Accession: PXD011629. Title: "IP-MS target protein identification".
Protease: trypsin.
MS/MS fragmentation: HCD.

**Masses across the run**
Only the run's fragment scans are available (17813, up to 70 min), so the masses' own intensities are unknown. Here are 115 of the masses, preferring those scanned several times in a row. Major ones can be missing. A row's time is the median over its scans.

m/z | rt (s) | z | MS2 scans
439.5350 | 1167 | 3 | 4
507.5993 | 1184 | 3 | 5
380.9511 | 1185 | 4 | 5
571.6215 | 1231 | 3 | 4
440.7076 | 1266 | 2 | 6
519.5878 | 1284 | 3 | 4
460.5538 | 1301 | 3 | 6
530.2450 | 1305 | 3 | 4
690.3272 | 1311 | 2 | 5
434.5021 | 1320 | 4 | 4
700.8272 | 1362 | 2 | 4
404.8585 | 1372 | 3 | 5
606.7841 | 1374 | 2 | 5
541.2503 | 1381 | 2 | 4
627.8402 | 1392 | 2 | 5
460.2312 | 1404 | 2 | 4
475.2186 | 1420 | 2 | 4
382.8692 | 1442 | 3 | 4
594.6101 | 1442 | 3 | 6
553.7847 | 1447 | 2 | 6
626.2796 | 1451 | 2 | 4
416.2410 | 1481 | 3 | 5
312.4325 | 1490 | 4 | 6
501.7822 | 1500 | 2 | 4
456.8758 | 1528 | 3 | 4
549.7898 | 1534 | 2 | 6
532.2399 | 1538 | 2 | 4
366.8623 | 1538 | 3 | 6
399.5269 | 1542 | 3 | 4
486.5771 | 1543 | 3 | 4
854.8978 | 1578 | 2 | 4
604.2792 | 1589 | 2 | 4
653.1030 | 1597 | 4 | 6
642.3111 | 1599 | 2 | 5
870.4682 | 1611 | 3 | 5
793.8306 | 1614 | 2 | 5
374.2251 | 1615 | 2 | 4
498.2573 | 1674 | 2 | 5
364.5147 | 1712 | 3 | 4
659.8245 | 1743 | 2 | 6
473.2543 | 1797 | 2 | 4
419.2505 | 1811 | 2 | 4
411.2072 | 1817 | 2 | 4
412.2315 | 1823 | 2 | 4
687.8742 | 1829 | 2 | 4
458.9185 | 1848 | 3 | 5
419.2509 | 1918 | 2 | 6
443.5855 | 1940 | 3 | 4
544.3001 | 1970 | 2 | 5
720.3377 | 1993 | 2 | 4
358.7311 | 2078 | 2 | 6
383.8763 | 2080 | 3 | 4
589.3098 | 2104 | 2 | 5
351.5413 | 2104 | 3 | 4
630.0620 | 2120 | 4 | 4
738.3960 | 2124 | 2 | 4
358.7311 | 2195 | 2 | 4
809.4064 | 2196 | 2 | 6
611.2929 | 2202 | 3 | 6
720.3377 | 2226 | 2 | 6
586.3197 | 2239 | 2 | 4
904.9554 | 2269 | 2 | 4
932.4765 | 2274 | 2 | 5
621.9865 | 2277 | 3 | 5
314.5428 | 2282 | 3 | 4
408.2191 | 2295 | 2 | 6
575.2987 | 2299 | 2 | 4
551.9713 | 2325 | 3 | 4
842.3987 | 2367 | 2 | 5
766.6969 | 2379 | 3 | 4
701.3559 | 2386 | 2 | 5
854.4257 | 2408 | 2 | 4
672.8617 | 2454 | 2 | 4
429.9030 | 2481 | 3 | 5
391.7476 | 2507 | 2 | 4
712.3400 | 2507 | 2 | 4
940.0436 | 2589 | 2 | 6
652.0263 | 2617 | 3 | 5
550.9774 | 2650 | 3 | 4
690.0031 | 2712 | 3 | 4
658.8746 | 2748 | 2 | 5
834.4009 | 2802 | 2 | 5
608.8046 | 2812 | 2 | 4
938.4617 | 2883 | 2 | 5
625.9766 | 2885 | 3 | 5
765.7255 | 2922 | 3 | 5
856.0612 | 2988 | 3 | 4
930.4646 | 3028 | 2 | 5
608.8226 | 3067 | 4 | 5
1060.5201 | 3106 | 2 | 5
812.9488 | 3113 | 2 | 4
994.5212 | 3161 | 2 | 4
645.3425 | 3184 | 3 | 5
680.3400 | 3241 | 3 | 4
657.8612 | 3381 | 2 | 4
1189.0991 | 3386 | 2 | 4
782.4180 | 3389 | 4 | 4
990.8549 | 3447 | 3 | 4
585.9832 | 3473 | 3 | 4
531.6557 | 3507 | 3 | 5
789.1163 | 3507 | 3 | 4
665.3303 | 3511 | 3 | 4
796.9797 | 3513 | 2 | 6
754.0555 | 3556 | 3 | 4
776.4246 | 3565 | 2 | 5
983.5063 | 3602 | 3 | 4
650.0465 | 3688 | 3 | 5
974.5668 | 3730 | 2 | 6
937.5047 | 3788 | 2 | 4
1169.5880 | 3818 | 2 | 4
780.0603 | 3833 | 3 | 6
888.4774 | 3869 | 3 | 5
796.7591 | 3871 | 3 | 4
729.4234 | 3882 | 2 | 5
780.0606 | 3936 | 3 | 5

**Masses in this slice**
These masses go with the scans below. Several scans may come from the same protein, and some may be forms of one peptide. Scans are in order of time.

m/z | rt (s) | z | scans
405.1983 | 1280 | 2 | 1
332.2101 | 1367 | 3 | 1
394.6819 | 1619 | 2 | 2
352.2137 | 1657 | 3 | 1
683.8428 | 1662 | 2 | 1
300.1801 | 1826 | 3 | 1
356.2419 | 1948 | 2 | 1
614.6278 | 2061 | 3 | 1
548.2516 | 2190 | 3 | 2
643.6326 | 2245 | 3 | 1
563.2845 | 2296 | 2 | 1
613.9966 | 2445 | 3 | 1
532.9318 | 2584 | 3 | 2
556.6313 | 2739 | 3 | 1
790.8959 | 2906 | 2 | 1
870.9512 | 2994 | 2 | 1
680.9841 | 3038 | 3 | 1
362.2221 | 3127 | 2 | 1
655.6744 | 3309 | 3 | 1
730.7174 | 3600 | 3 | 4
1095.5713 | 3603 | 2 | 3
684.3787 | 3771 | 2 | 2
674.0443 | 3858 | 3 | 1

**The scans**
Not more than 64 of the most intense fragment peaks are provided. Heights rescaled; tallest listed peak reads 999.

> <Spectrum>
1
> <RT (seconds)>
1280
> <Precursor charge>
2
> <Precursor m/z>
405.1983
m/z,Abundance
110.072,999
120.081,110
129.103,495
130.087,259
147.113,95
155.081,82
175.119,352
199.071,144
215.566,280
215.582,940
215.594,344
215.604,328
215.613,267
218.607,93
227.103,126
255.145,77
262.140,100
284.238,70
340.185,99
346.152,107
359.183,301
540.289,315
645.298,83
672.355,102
Explained peaks: none made
Putative IDs: not identified

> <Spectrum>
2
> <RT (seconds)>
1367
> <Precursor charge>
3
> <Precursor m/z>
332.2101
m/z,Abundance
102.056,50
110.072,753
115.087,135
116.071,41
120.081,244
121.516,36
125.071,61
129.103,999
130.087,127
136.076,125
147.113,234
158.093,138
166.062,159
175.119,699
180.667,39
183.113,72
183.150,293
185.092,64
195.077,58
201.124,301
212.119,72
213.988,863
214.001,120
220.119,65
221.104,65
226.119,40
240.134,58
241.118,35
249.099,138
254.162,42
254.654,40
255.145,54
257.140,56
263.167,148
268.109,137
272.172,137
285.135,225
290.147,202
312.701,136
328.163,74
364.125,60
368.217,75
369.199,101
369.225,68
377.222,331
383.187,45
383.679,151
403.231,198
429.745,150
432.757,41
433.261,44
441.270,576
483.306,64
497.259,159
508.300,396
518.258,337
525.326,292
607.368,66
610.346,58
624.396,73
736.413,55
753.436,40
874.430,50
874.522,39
Explained peaks:
| m/z | ion |
|---|---|
| 175.12 | y1 +R |
| 272.17 | y2 +P |
| 525.33 | y4 +PR |
| 263.17 | y4^2+ |
| 624.40 | y5 +V |
| 312.70 | y5^2+ |
| 753.44 | y6 +E |
| 377.22 | y6^2+ |
| 441.27 | y7^2+ +K |
| 158.09 | y1-NH3 |
| 254.16 | y2-H2O |
| 255.15 | y2-NH3 |
| 508.30 | y4-NH3 |
| 254.65 | y4-NH3^2+ |
| 607.37 | y5-NH3 |
| 736.41 | y6-NH3 |
| 368.22 | y6-H2O^2+ |
| 432.76 | y7-NH3^2+ |
| 102.06 | immonium E |
| 433.26 | y7-NH3^2+ isotope |
Putative IDs: {"IKEVPRPR": "99%"}
From: NADPH:adrenodoxin oxidoreductase, mitochondrial (FDXR, P22570, Homo sapiens)

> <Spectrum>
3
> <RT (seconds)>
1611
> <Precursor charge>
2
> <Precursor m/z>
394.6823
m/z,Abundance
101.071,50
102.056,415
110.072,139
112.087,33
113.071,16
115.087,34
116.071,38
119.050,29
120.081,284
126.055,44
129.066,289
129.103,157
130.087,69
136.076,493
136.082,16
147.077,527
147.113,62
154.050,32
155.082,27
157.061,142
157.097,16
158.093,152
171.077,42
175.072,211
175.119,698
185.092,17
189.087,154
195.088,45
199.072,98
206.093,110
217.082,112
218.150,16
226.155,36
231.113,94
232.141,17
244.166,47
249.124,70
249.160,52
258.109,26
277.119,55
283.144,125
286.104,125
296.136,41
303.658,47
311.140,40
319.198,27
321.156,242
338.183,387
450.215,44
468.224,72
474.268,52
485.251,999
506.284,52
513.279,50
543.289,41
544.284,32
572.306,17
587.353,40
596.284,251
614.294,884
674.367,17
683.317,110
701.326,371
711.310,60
Explained peaks: none made
Putative IDs: no reliable match

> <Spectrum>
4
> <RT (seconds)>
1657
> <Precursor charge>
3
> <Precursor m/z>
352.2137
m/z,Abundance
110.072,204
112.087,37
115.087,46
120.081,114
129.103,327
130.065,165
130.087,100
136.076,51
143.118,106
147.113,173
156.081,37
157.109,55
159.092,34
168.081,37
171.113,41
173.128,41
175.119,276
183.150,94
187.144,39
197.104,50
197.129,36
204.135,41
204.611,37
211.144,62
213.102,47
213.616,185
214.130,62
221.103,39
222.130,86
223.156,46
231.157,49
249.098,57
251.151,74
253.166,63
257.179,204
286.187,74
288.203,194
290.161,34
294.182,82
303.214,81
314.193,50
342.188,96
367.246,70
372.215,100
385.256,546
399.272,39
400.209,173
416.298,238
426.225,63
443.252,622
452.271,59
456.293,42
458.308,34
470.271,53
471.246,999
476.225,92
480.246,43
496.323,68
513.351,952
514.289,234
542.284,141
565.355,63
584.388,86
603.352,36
Explained peaks:
| m/z | ion |
|---|---|
| 147.11 | y1 +K |
| 303.21 | y2 +R |
| 416.30 | y3 +I |
| 513.35 | y4 +P |
| 257.18 | y4^2+ |
| 584.39 | y5 +A |
| 214.13 | b2 +RG |
| 400.21 | b3 +W |
| 471.25 | b4 +A |
| 542.28 | b5 +A |
| 129.10 | y1-H2O |
| 130.09 | y1-NH3 |
| 286.19 | y2-NH3 |
| 399.27 | y3-NH3 |
| 496.32 | y4-NH3 |
| 197.10 | b2-NH3 |
| 372.22 | a3 |
| 443.25 | a4 |
| 514.29 | a5 |
| 183.15 | int(PI-CO) |
| 211.14 | int(PI) |
| 367.25 | int(PIR) |
| 112.09 | immonium R-NH3 |
| 159.09 | immonium W |
Putative IDs: {"RGWAAPIRK": "99%"}
From: Haloacid dehalogenase-like hydrolase domain-containing 5 (HDHD5, Q9BXW7, Homo sapiens)

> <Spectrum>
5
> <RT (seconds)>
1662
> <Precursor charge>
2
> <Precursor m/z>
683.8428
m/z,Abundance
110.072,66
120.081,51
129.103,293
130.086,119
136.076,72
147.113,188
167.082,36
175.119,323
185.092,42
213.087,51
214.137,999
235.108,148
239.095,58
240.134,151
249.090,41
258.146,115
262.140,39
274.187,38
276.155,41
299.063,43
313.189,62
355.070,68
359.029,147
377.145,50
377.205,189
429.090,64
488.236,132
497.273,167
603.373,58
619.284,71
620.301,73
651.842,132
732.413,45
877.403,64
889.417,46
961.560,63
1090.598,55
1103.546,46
Explained peaks:
| m/z | ion |
|---|---|
| 147.11 | y1 +K |
| 276.16 | y2 +E |
| 377.21 | y3 +T |
| 603.37 | y5 +LI |
| 732.41 | y6 +E |
| 961.56 | y8 +TK |
| 1090.60 | y9 +E |
| 877.40 | b7 |
| 129.10 | y1-H2O |
| 130.09 | y1-NH3 |
| 258.15 | y2-H2O |
| 213.09 | b2-CH4SO |
| 249.09 | a2 |
| 651.84 | precursor-CH4SO^2+ |
| 488.24 | int(EETK) |
Putative IDs: {"M(ox)EETKELITEK": "99%"}
From: Protein FAM210A (FAM210A, Q96ND0, Homo sapiens)

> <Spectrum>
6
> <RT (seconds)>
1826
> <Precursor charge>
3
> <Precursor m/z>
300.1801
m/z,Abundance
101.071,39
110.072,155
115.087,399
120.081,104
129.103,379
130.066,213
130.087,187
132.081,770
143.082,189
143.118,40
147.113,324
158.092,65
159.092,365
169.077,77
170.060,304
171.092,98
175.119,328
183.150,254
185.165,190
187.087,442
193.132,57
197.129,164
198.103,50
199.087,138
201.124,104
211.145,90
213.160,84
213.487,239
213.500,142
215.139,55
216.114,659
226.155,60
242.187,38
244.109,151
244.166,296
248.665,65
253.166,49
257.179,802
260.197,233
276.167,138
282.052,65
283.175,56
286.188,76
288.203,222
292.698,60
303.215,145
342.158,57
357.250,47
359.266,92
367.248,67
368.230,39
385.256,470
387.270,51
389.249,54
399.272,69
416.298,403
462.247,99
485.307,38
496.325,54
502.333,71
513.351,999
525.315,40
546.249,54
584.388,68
Relative to scan 4, this peptide measures about 156.10 Da lighter. The peaks in common include scan 4's y1, y2, y3, y4, y4^2+ and y5. Shifted by that mass: that scan's b3 to 244.11 (b2 here).
Explained peaks:
| m/z | ion |
|---|---|
| 147.11 | y1 +K |
| 303.22 | y2 +R |
| 416.30 | y3 +I |
| 513.35 | y4 +P |
| 257.18 | y4^2+ |
| 584.39 | y5 +A |
| 292.70 | y5^2+ |
| 244.11 | b2 +GW |
| 129.10 | y1-H2O |
| 130.09 | y1-NH3 |
| 286.19 | y2-NH3 |
| 399.27 | y3-NH3 |
| 496.33 | y4-NH3 |
| 248.67 | y4-NH3^2+ |
| 216.11 | a2 |
| 367.25 | int(PIR) |
| 159.09 | immonium W |
Putative IDs: {"GWAAPIRK": "99%"}
From: Haloacid dehalogenase-like hydrolase domain-containing 5 (HDHD5, Q9BXW7, Homo sapiens)

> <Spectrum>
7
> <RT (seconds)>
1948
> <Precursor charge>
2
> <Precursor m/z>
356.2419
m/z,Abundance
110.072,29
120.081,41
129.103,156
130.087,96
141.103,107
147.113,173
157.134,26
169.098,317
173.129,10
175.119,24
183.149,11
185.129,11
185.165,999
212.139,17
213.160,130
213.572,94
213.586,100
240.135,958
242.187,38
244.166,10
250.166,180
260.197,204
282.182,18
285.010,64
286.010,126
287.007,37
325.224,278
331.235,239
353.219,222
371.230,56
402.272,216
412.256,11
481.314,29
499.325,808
Explained peaks:
| m/z | ion |
|---|---|
| 147.11 | y1 +K |
| 260.20 | y2 +L |
| 331.24 | y3 +A |
| 402.27 | y4 +A |
| 499.33 | y5 +P |
| 250.17 | y5^2+ |
| 213.16 | b2 +VI |
| 129.10 | y1-H2O |
| 130.09 | y1-NH3 |
| 242.19 | y2-H2O |
| 185.17 | a2 |
| 141.10 | int(PA-CO) |
| 157.13 | int(AL-CO) |
| 169.10 | int(PA) |
| 185.13 | int(AL) |
| 240.14 | int(PAA) |
| 282.18 | int(IPA) |
| 353.22 | int(IPAA) |
Putative IDs: {"VIPAALK": "99%"}
From: Haloacid dehalogenase-like hydrolase domain-containing 5 (HDHD5, Q9BXW7, Homo sapiens)

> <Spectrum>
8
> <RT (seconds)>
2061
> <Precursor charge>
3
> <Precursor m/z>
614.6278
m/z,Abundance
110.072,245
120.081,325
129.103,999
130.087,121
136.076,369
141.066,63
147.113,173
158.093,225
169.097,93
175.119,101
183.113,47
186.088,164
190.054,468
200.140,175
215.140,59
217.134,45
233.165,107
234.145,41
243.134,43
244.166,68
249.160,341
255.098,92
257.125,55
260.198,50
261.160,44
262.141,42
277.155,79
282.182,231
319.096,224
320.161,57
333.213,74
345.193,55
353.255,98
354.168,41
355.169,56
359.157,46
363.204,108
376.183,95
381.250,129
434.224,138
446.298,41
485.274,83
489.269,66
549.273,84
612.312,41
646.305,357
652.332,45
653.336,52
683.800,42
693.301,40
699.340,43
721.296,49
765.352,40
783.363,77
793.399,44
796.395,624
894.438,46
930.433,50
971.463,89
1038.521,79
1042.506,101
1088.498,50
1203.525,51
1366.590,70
Explained peaks:
| m/z | ion |
|---|---|
| 147.11 | y1 +K |
| 434.22 | y4 +TGE |
| 646.31 | y6 +PD |
| 783.36 | y7 +H |
| 930.43 | y8 +F |
| 1088.50 | y10 +SA |
| 1203.53 | y11 +D |
| 1366.59 | y12 +Y |
| 683.80 | y12^2+ |
| 200.14 | b2 +AK |
| 363.20 | b3 +Y |
| 129.10 | y1-H2O |
| 130.09 | y1-NH3 |
| 765.35 | y7-H2O |
| 183.11 | b2-NH3 |
| 345.19 | b3-H2O |
| 894.44 | b8-H2O |
| 110.07 | immonium H |
| 120.08 | immonium F |
| 136.08 | immonium Y |
Putative IDs: {"AKYIYDSAFHPDTGEK": "99%"}
From: Sideroflexin-1 (SFXN1, Q9H9B4, Homo sapiens)

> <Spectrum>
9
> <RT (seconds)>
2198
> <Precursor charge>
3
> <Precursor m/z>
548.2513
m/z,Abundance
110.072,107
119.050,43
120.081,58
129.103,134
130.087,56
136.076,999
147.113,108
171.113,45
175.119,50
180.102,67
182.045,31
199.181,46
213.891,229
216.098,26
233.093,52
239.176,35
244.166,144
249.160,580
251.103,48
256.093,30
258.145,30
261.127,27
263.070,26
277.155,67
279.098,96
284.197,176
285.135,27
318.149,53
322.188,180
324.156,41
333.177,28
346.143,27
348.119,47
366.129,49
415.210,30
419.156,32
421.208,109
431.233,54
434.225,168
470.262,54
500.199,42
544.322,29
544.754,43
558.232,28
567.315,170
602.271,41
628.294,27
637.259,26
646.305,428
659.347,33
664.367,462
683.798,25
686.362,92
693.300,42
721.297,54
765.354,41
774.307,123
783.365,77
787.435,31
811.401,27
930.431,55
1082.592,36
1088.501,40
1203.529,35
Relative to scan 8, the neutral mass is about 199.13 Da lighter. Recurring here: scan 8's y1, y4, y6, y7, y8, y10, y11 and y12^2+.
Explained peaks:
| m/z | ion |
|---|---|
| 147.11 | y1 +K |
| 333.18 | y3 +GE |
| 434.23 | y4 +T |
| 646.31 | y6 +PD |
| 783.37 | y7 +H |
| 930.43 | y8 +F |
| 1088.50 | y10 +SA |
| 544.75 | y10^2+ |
| 1203.53 | y11 +D |
| 602.27 | y11^2+ |
| 683.80 | y12^2+ +Y |
| 277.16 | b2 +YI |
| 129.10 | y1-H2O |
| 130.09 | y1-NH3 |
| 258.15 | y2-H2O |
| 628.29 | y6-H2O |
| 765.35 | y7-H2O |
| 249.16 | a2 |
| 251.10 | int(YD-CO) |
| 279.10 | int(YD) |
| 285.14 | int(FH) |
| 348.12 | int(YDS-H2O) |
| 366.13 | int(YDS) |
| 500.20 | int(PDTGE) |
| 110.07 | immonium H |
| 120.08 | immonium F |
| 136.08 | immonium Y |
Putative IDs: {"YIYDSAFHPDTGEK": "99%"}
From: Sideroflexin-1 (SFXN1, Q9H9B4, Homo sapiens)

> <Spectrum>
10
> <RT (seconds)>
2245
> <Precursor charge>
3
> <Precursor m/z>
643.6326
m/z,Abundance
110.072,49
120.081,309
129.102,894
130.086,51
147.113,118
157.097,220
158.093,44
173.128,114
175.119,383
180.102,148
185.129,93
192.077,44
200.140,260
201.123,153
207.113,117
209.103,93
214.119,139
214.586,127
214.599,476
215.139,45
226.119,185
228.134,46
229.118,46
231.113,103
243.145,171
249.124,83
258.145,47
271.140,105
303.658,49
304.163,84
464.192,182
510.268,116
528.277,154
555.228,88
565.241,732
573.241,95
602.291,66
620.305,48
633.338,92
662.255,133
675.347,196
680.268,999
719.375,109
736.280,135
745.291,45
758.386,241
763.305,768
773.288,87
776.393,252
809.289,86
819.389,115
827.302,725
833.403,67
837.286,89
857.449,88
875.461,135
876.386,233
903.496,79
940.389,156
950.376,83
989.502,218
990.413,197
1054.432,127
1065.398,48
Explained peaks:
| m/z | ion |
|---|---|
| 175.12 | y1 +R |
| 304.16 | y2 +E |
| 464.19 | y3 +C(cam) |
| 565.24 | y4 +T |
| 680.27 | y5 +D |
| 827.30 | y6 +M(ox) |
| 940.39 | y7 +I |
| 1054.43 | y8 +N |
| 157.10 | b2 +GV |
| 271.14 | b3 +N |
| 528.28 | b5 +KE |
| 675.35 | b6 +F |
| 776.39 | b7 +T |
| 875.46 | b8 +V |
| 989.50 | b9 +N |
| 158.09 | y1-NH3 |
| 662.26 | y5-H2O |
| 763.31 | y6-CH4SO |
| 809.29 | y6-H2O |
| 876.39 | y7-CH4SO |
| 510.27 | b5-H2O |
| 758.39 | b7-H2O |
| 857.45 | b8-H2O |
| 129.10 | a2 |
| 243.15 | a3 |
| 173.13 | int(TV-CO) |
| 200.14 | int(NI-CO) |
| 201.12 | int(TV) |
| 214.12 | int(VN) |
| 228.13 | int(NI) |
| 231.11 | int(FT-H2O) |
| 249.12 | int(FT) |
| 258.15 | int(KE) |
| 120.08 | immonium F |
Putative IDs: {"GVNKEFTVNIM(ox)DTC(cam)ER": "99%"}
From: DnaJ homolog subfamily A member 3, mitochondrial (DNAJA3, Q96EY1, Homo sapiens)

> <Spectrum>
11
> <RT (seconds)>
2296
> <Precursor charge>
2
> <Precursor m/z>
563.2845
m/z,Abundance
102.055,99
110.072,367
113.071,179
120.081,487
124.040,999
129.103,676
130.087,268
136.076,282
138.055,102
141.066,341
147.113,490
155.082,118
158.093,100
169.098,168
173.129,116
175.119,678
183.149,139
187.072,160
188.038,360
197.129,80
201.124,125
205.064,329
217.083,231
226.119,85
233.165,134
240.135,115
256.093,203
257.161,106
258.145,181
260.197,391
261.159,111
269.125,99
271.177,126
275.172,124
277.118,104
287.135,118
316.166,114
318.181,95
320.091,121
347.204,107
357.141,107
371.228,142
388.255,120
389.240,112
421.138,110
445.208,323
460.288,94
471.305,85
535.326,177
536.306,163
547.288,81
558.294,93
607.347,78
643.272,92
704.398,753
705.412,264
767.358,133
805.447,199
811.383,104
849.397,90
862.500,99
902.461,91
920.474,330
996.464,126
Explained peaks:
| m/z | ion |
|---|---|
| 147.11 | y1 +K |
| 275.17 | y2 +Q |
| 388.26 | y3 +L |
| 535.33 | y4 +F |
| 187.07 | b2 +AN(deam) |
| 421.14 | b4 +SM(ox) |
| 129.10 | y1-H2O |
| 130.09 | y1-NH3 |
| 257.16 | y2-H2O |
| 258.15 | y2-NH3 |
| 371.23 | y3-NH3 |
| 256.09 | b3-H2O |
| 357.14 | b4-CH4SO |
| 120.08 | immonium F |
Putative IDs: {"AN(deam)SM(ox)GLFLQK": "99%"}
From: Squalene synthase (FDFT1, P37268, Homo sapiens)

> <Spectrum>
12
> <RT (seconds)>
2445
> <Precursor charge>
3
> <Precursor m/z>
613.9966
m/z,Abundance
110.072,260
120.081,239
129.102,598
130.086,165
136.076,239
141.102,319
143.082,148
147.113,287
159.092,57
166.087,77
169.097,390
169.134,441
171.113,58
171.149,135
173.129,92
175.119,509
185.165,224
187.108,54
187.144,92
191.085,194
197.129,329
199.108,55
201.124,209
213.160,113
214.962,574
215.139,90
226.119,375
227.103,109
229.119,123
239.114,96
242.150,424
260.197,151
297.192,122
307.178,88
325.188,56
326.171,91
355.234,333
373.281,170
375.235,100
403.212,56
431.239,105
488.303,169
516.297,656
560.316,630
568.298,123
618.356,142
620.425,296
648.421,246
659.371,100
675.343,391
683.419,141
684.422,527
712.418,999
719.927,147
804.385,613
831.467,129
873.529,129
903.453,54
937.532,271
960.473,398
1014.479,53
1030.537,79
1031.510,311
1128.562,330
Explained peaks:
| m/z | ion |
|---|---|
| 175.12 | y1 +R |
| 375.24 | y3 +TV |
| 560.32 | y5 +GQ |
| 675.34 | y6 +D |
| 804.39 | y7 +E |
| 903.45 | y8 +V |
| 960.47 | y9 +G |
| 1031.51 | y10 +A |
| 1128.56 | y11 +P |
| 403.21 | b3 +RVM(ox) |
| 516.30 | b4 +I |
| 307.18 | b5^2+ +P |
| 712.42 | b6 +V |
| 937.53 | b9 +PAG |
| 1014.48 | y10-NH3 |
| 120.08 | b2-NH3^2+ |
| 648.42 | b6-CH4SO |
| 873.53 | b9-CH4SO |
| 488.30 | a4 |
| 684.42 | a6 |
| 226.12 | int(PAG) |
| 325.19 | int(VPAG) |
Putative IDs: {"RVM(ox)IPVPAGVEDGQTVR": "99%"}
From: DnaJ homolog subfamily A member 3, mitochondrial (DNAJA3, Q96EY1, Homo sapiens)

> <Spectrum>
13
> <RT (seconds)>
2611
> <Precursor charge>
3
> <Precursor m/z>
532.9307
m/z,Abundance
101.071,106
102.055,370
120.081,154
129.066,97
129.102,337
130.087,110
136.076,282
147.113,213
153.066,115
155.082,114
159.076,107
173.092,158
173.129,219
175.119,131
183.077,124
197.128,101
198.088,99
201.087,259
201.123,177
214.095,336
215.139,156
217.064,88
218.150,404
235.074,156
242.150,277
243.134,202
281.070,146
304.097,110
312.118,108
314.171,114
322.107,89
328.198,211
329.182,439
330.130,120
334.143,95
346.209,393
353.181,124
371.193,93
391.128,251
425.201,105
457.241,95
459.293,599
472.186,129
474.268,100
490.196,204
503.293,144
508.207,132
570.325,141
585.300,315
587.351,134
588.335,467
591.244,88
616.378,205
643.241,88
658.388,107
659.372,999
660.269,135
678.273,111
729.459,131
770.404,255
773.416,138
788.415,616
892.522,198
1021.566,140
Explained peaks:
| m/z | ion |
|---|---|
| 147.11 | y1 +K |
| 218.15 | y2 +A |
| 346.21 | y3 +Q |
| 459.29 | y4 +L |
| 588.34 | y5 +E |
| 659.37 | y6 +A |
| 788.42 | y7 +E |
| 322.11 | b3 +SSM(ox) |
| 508.21 | b5 +SV |
| 129.10 | y1-H2O |
| 130.09 | y1-NH3 |
| 201.12 | y2-NH3 |
| 328.20 | y3-H2O |
| 329.18 | y3-NH3 |
| 570.33 | y5-H2O |
| 770.40 | y7-H2O |
| 304.10 | b3-H2O |
| 391.13 | b4-H2O |
| 490.20 | b5-H2O |
| 591.24 | b6-H2O |
| 678.27 | b7-H2O |
| 173.09 | int(EA-CO) |
| 183.08 | int(EA-H2O) |
| 201.09 | int(EA) |
| 215.14 | int(LE-CO) |
| 217.06 | int(SM(ox)-H2O) |
| 235.07 | int(SM(ox)) |
| 242.15 | int(LQ) |
| 243.13 | int(LE) |
| 312.12 | int(EAE-H2O) |
| 314.17 | int(LEA) |
| 330.13 | int(EAE) |
| 334.14 | int(M(ox)SV) |
| 353.18 | int(ELQ-H2O) |
| 371.19 | int(ELQ) |
| 101.07 | immonium Q |
| 102.06 | immonium E |
Putative IDs: {"SSM(ox)SVTSLEAELQAK": "98%"}
From: Sideroflexin-1 (SFXN1, Q9H9B4, Homo sapiens)

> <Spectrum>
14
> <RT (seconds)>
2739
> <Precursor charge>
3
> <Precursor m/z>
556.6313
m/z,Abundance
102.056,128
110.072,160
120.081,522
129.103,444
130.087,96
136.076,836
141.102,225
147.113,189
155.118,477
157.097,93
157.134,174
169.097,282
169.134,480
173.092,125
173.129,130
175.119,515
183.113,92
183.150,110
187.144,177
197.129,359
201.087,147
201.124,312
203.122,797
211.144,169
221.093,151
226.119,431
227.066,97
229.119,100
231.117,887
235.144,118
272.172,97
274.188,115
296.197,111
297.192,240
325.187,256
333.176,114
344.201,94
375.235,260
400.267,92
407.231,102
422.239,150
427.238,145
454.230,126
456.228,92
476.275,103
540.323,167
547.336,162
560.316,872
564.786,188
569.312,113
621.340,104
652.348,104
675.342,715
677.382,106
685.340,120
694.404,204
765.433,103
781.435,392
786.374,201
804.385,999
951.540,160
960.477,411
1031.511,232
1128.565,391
Relative to scan 12, the neutral mass is about 172.10 Da lighter. Recurring here: that scan's y1, y3, y5, y6, y7, y9, y10 and y11. Shifted by that mass: scan 12's b3 to 231.12 (b2 here), b4 to 344.20 (b3 here), b6 to 540.32 (b5 here), b9 to 765.43 (b8 here).
Explained peaks:
| m/z | ion |
|---|---|
| 175.12 | y1 +R |
| 274.19 | y2 +V |
| 375.24 | y3 +T |
| 560.32 | y5 +GQ |
| 675.34 | y6 +D |
| 804.39 | y7 +E |
| 960.48 | y9 +GV |
| 1031.51 | y10 +A |
| 1128.57 | y11 +P |
| 564.79 | y11^2+ |
| 231.12 | b2 +VM |
| 344.20 | b3 +I |
| 540.32 | b5 +PV |
| 765.43 | b8 +PAG |
| 786.37 | y7-H2O |
| 203.12 | a2 |
| 129.10 | int(GV-CO) |
| 141.10 | int(PA-CO) |
| 157.10 | int(GV) |
| 169.10 | int(PA) |
| 169.13 | int(PV-CO) |
| 173.13 | int(TV-CO) |
| 183.11 | int(TV-H2O) |
| 183.15 | int(IP-CO) |
| 197.13 | int(PV) |
| 201.12 | int(TV) |
| 211.14 | int(IP) |
| 226.12 | int(PAG) |
| 229.12 | int(VE) |
| 325.19 | int(VPAG) |
| 422.24 | int(PVPAG) |
| 454.23 | int(PAGVE) |
| 102.06 | immonium E |
Putative IDs: {"VMIPVPAGVEDGQTVR": "99%"}
From: DnaJ homolog subfamily A member 3, mitochondrial (DNAJA3, Q96EY1, Homo sapiens)

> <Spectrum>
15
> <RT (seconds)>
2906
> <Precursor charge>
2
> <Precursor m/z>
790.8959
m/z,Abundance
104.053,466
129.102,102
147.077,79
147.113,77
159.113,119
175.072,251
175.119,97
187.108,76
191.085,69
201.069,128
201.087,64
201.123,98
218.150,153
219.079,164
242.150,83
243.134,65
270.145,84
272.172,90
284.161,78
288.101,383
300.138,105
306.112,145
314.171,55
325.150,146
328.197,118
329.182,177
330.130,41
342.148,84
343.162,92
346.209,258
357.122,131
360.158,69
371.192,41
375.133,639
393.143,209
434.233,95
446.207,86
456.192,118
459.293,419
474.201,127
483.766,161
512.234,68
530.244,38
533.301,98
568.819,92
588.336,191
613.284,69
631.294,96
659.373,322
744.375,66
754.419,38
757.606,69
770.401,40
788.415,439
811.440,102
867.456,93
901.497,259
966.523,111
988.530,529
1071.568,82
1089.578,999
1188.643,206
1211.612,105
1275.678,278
Relative to scan 13, this peptide measures about 15.99 Da lighter. Recurring here: scan 13's y1, y2, y3, y4, y5, y6 and y7. Moved by the same mass: scan 13's b3 to 306.11.
Explained peaks:
| m/z | ion |
|---|---|
| 147.11 | y1 +K |
| 218.15 | y2 +A |
| 346.21 | y3 +Q |
| 459.29 | y4 +L |
| 588.34 | y5 +E |
| 659.37 | y6 +A |
| 788.42 | y7 +E |
| 901.50 | y8 +L |
| 988.53 | y9 +S |
| 1089.58 | y10 +T |
| 1188.64 | y11 +V |
| 1275.68 | y12 +S |
| 175.07 | b2 +SS |
| 306.11 | b3 +M |
| 393.14 | b4 +S |
| 129.10 | y1-H2O |
| 201.12 | y2-NH3 |
| 328.20 | y3-H2O |
| 329.18 | y3-NH3 |
| 770.40 | y7-H2O |
| 1071.57 | y10-H2O |
| 288.10 | b3-H2O |
| 375.13 | b4-H2O |
| 474.20 | b5-H2O |
| 147.08 | a2 |
| 159.11 | int(SV-CO) |
| 187.11 | int(SV) |
| 191.09 | int(SM-CO) |
| 201.07 | int(SM-H2O) |
| 201.09 | int(EA) |
| 219.08 | int(SM) |
| 242.15 | int(LQ) |
| 243.13 | int(LE) |
| 314.17 | int(LEA) |
| 330.13 | int(EAE) |
| 371.19 | int(ELQ) |
| 104.05 | immonium M |
Putative IDs: {"SSMSVTSLEAELQAK": "99%"}
From: Sideroflexin-1 (SFXN1, Q9H9B4, Homo sapiens)

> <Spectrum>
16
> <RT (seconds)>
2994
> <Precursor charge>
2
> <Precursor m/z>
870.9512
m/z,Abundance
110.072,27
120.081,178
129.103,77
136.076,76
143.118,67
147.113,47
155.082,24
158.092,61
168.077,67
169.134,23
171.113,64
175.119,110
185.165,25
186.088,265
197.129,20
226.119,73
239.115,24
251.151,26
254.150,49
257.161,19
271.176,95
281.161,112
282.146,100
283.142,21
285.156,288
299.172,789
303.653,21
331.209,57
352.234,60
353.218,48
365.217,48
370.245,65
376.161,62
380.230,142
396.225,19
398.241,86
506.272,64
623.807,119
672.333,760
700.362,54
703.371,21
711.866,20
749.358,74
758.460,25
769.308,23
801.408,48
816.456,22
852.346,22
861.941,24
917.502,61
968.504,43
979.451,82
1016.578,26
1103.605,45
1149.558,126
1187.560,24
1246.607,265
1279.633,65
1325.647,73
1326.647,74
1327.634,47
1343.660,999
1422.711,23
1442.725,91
Explained peaks:
| m/z | ion |
|---|---|
| 175.12 | y1 +R |
| 506.27 | y3 +LW(diox) |
| 749.36 | y5 +NE |
| 979.45 | y7 +TE |
| 1149.56 | y9 +GL |
| 1246.61 | y10 +P |
| 623.81 | y10^2+ |
| 1343.66 | y11 +P |
| 672.33 | y11^2+ |
| 1442.73 | y12 +V |
| 186.09 | b2 +QG |
| 299.17 | b3 +I |
| 398.24 | b4 +V |
| 376.16 | y2-NH3 |
| 1325.65 | y11-H2O |
| 168.08 | b2-H2O |
| 281.16 | b3-H2O |
| 282.15 | b3-NH3 |
| 380.23 | b4-H2O |
| 158.09 | a2 |
| 271.18 | a3 |
| 370.25 | a4 |
| 861.94 | precursor-H2O^2+ |
| 143.12 | int(GI-CO) |
| 155.08 | int(PG) |
| 169.13 | int(VP-CO) |
| 171.11 | int(GI) |
| 197.13 | int(VP) |
| 365.22 | int(PPGL) |
| 1326.65 | y11-H2O isotope |
Putative IDs: {"QGIVPPGLTENELW(diox)R": "90%"}
From: Sideroflexin-1 (SFXN1, Q9H9B4, Homo sapiens)

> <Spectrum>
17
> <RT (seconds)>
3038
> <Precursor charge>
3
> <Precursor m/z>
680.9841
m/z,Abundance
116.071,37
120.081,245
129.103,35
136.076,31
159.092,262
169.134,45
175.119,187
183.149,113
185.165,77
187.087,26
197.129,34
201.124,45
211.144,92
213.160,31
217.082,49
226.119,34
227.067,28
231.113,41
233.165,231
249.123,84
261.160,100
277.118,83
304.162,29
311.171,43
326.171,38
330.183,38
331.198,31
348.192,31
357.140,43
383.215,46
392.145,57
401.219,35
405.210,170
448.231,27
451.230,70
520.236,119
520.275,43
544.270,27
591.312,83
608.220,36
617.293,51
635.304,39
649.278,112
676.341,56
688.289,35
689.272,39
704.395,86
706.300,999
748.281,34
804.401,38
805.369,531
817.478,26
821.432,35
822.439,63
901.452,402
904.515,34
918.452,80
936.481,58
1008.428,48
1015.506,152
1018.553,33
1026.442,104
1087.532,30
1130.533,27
Explained peaks:
| m/z | ion |
|---|---|
| 175.12 | y1 +R |
| 304.16 | y2 +E |
| 405.21 | y3 +T |
| 520.24 | y4 +D |
| 649.28 | y5 +E |
| 706.30 | y6 +G |
| 805.37 | y7 +V |
| 918.45 | y8 +L |
| 1015.51 | y9 +P |
| 1130.53 | y10 +D |
| 261.16 | b2 +LF |
| 348.19 | b3 +S |
| 635.30 | b6 +ASE |
| 1026.44 | b9 +FED |
| 688.29 | y6-H2O |
| 689.27 | y6-NH3 |
| 330.18 | b3-H2O |
| 401.22 | b4-H2O |
| 617.29 | b6-H2O |
| 1008.43 | b9-H2O |
| 233.17 | a2 |
| 183.15 | int(PL-CO) |
| 185.17 | int(LV-CO) |
| 211.14 | int(PL) |
| 213.16 | int(LV) |
| 217.08 | int(SE) |
| 249.12 | int(EF-CO) |
| 277.12 | int(EF) |
| 326.17 | int(DPL) |
| 392.15 | int(FED) |
| 120.08 | immonium F |
Putative IDs: {"LFSASEFEDPLVGEDTER": "99%"}
From: Squalene synthase (FDFT1, P37268, Homo sapiens)

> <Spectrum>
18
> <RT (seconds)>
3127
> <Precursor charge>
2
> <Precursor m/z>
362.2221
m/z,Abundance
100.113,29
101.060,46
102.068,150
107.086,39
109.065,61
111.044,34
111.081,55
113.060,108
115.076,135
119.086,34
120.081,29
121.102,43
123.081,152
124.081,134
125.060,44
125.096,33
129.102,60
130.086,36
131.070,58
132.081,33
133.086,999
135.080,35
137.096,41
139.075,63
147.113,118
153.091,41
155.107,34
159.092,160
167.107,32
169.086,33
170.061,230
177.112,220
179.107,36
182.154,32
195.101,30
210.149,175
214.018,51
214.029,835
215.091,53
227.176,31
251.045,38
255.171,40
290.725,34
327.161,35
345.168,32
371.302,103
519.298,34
Explained peaks: none made
Putative IDs: no reliable match

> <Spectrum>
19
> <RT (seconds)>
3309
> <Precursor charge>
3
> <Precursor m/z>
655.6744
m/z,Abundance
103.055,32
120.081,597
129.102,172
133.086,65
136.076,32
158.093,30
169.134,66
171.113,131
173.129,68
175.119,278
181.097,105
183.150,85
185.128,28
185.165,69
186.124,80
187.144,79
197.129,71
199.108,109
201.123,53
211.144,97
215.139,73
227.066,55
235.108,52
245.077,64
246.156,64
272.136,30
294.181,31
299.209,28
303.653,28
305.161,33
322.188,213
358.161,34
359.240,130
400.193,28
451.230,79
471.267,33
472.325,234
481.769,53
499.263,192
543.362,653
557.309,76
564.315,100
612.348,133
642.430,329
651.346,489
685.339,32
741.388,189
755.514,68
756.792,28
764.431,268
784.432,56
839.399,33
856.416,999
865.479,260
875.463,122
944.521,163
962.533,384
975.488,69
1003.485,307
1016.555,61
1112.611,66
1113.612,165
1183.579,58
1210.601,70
Explained peaks:
| m/z | ion |
|---|---|
| 175.12 | y1 +R |
| 322.19 | y2 +F |
| 451.23 | y3 +E |
| 564.32 | y4 +L |
| 651.35 | y5 +S |
| 764.43 | y6 +I |
| 865.48 | y7 +T |
| 962.53 | y8 +P |
| 481.77 | y8^2+ |
| 272.14 | b2 +DR |
| 400.19 | b3 +Q |
| 499.26 | b4 +V |
| 612.35 | b5 +L |
| 741.39 | b6 +E |
| 856.42 | b7 +D |
| 1003.49 | b8 +F |
| 158.09 | y1-NH3 |
| 305.16 | y2-NH3 |
| 944.52 | y8-H2O |
| 1183.58 | b10-H2O |
| 471.27 | a4 |
| 975.49 | a8 |
| 171.11 | int(PT-CO) |
| 173.13 | int(IS-CO) |
| 181.10 | int(PT-H2O) |
| 187.14 | int(TI-CO) |
| 197.13 | int(TI-H2O) |
| 199.11 | int(PT) |
| 201.12 | int(IS) |
| 215.14 | int(TI) |
| 227.07 | int(ED-H2O) |
| 245.08 | int(ED) |
| 358.16 | int(LED) |
| 120.08 | immonium F |
Putative IDs: {"DRQVLEDFPTISLEFR": "99%"}
From: Squalene synthase (FDFT1, P37268, Homo sapiens)

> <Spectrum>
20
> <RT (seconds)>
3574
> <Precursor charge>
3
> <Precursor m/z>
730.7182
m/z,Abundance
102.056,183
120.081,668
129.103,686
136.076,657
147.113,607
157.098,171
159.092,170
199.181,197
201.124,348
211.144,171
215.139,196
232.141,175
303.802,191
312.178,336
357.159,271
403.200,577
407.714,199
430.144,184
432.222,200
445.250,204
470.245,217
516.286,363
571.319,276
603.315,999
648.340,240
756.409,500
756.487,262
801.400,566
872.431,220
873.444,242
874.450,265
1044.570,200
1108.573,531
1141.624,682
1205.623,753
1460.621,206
Explained peaks:
| m/z | ion |
|---|---|
| 147.11 | y1 +K |
| 1108.57 | y9 |
| 1205.62 | y10 +P |
| 603.32 | y10^2+ |
| 873.44 | y16^2+ |
| 445.25 | b4 |
| 516.29 | b5 +A |
| 801.40 | b8 +PGM |
| 872.43 | b9 +A |
| 129.10 | y1-H2O |
| 1044.57 | y9-CH4SO |
| 1141.62 | y10-CH4SO |
| 571.32 | y10-CH4SO^2+ |
| 199.18 | a2 |
| 211.14 | int(IP) |
| 215.14 | int(TL) |
| 357.16 | int(APGM) |
| 403.20 | int(LM(ox)AA) |
| 470.25 | int(PGMAI) |
| 102.06 | immonium E |
| 120.08 | immonium F |
Putative IDs: {"ILM(ox)AAPGMAIPPFIM(ox)NTLEK": "90%"}
From: Sideroflexin-1 (SFXN1, Q9H9B4, Homo sapiens)

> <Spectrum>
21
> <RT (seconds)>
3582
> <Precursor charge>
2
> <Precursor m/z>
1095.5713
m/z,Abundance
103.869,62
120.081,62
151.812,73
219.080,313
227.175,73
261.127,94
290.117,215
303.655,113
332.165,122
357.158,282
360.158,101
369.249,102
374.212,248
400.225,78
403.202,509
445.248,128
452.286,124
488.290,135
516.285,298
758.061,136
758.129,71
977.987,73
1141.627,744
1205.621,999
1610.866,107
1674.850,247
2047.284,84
Same neutral mass as scan 20, in a different charge state and at about the same time. The peaks in common include scan 20's b4, b5 and y10.
Explained peaks:
| m/z | ion |
|---|---|
| 1205.62 | y10 |
| 1674.85 | y15 |
| 227.18 | b2 +IL |
| 374.21 | b3 +M(ox) |
| 445.25 | b4 +A |
| 516.29 | b5 +A |
| 1141.63 | y10-CH4SO |
| 1610.87 | y15-CH4SO |
| 452.29 | b5-CH4SO |
| 488.29 | a5 |
| 290.12 | int(M(ox)AA) |
| 332.17 | int(LM(ox)A) |
| 357.16 | int(APGM) |
| 403.20 | int(LM(ox)AA) |
| 120.08 | immonium F |
Putative IDs: {"ILM(ox)AAPGMAIPPFIM(ox)NTLEK": "90%"}
From: Sideroflexin-1 (SFXN1, Q9H9B4, Homo sapiens)

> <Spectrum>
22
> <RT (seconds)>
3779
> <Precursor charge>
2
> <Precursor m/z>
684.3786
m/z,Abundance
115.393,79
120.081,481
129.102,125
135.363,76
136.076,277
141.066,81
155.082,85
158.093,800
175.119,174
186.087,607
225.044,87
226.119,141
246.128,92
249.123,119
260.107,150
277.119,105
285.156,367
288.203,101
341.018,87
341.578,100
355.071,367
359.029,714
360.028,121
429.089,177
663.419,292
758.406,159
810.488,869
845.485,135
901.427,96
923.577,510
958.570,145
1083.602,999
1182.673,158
Explained peaks:
| m/z | ion |
|---|---|
| 175.12 | y1 +R |
| 288.20 | y2 +L |
| 663.42 | y5 +YLV |
| 810.49 | y6 +F |
| 923.58 | y7 +I |
| 1083.60 | y8 +C(cam) |
| 1182.67 | y9 +V |
| 186.09 | b2 +NA |
| 285.16 | b3 +V |
| 158.09 | a2 |
| 260.11 | int(VC(cam)) |
| 120.08 | immonium F |
| 136.08 | immonium Y |
Putative IDs: {"NAVC(cam)IFYLVLR": "99%"}
From: Squalene synthase (FDFT1, P37268, Homo sapiens)

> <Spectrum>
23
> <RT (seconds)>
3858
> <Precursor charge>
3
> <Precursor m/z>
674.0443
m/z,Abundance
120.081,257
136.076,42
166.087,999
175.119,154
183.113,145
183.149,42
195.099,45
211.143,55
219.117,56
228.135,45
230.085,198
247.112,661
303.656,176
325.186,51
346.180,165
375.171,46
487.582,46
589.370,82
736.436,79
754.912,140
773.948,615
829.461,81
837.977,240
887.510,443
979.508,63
Explained peaks:
| m/z | ion |
|---|---|
| 175.12 | y1 +R |
| 773.95 | y12^2+ |
| 837.98 | y13^2+ +Q |
| 887.51 | y14^2+ +V |
| 247.11 | b2 +VM(ox) |
| 346.18 | b3 +V |
| 979.51 | y7-NH3 |
| 829.46 | y13-NH3^2+ |
| 183.11 | b2-CH4SO |
| 219.12 | a2 |
| 183.15 | int(PI-CO) |
| 211.14 | int(PI) |
| 228.14 | int(VQ) |
| 325.19 | int(VQP) |
| 375.17 | int(M(ox)VQ) |
| 120.08 | immonium F |
| 136.08 | immonium Y |
Putative IDs: {"VM(ox)VQPINLIFRYLQNR": "90%"}
From: Small nuclear ribonucleoprotein E (SNRPE, P62304, Homo sapiens)

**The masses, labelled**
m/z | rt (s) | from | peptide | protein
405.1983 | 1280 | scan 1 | unlabelled | -
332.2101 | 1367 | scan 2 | IKEVPRPR | FDXR
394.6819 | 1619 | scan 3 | unlabelled | -
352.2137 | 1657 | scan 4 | RGWAAPIRK | HDHD5
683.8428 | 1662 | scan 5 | M(ox)EETKELITEK | FAM210A
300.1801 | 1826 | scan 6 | GWAAPIRK | HDHD5
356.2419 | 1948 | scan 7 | VIPAALK | HDHD5
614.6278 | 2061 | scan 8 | AKYIYDSAFHPDTGEK | SFXN1
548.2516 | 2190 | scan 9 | YIYDSAFHPDTGEK | SFXN1
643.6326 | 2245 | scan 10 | GVNKEFTVNIM(ox)DTC(cam)ER | DNAJA3
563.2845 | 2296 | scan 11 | AN(deam)SM(ox)GLFLQK | FDFT1
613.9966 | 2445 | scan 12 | RVM(ox)IPVPAGVEDGQTVR | DNAJA3
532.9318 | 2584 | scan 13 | SSM(ox)SVTSLEAELQAK | SFXN1
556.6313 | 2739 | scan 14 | VMIPVPAGVEDGQTVR | DNAJA3
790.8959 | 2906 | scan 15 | SSMSVTSLEAELQAK | SFXN1
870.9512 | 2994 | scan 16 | QGIVPPGLTENELW(diox)R | SFXN1
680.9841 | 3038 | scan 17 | LFSASEFEDPLVGEDTER | FDFT1
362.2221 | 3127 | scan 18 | unlabelled | -
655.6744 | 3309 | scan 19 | DRQVLEDFPTISLEFR | FDFT1
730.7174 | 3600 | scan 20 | ILM(ox)AAPGMAIPPFIM(ox)NTLEK | SFXN1
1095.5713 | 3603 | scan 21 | ILM(ox)AAPGMAIPPFIM(ox)NTLEK | SFXN1
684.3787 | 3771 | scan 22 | NAVC(cam)IFYLVLR | FDFT1
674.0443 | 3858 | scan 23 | VM(ox)VQPINLIFRYLQNR | SNRPE

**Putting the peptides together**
- Scans 4, 6 and 7: 3 peptides of Haloacid dehalogenase-like hydrolase domain-containing 5 (HDHD5, Q9BXW7, Homo sapiens). These scans cover residues 63-69 and 299-307 of its 423 residues.
- Scans 8, 9, 13, 15, 16, 20 and 21: 5 peptides of Sideroflexin-1 (SFXN1, Q9H9B4, Homo sapiens). These scans cover residues 56-86, 234-253 and 291-305 of its 322 residues.
- Scans 10, 12 and 14: 3 peptides of DnaJ homolog subfamily A member 3, mitochondrial (DNAJA3, Q96EY1, Homo sapiens). These scans cover residues 223-238 and 303-319 of its 480 residues.
- Scans 11, 17, 19 and 22: 4 peptides of Squalene synthase (FDFT1, P37268, Homo sapiens). These scans cover residues 67-77, 118-133 and 186-213 of its 417 residues.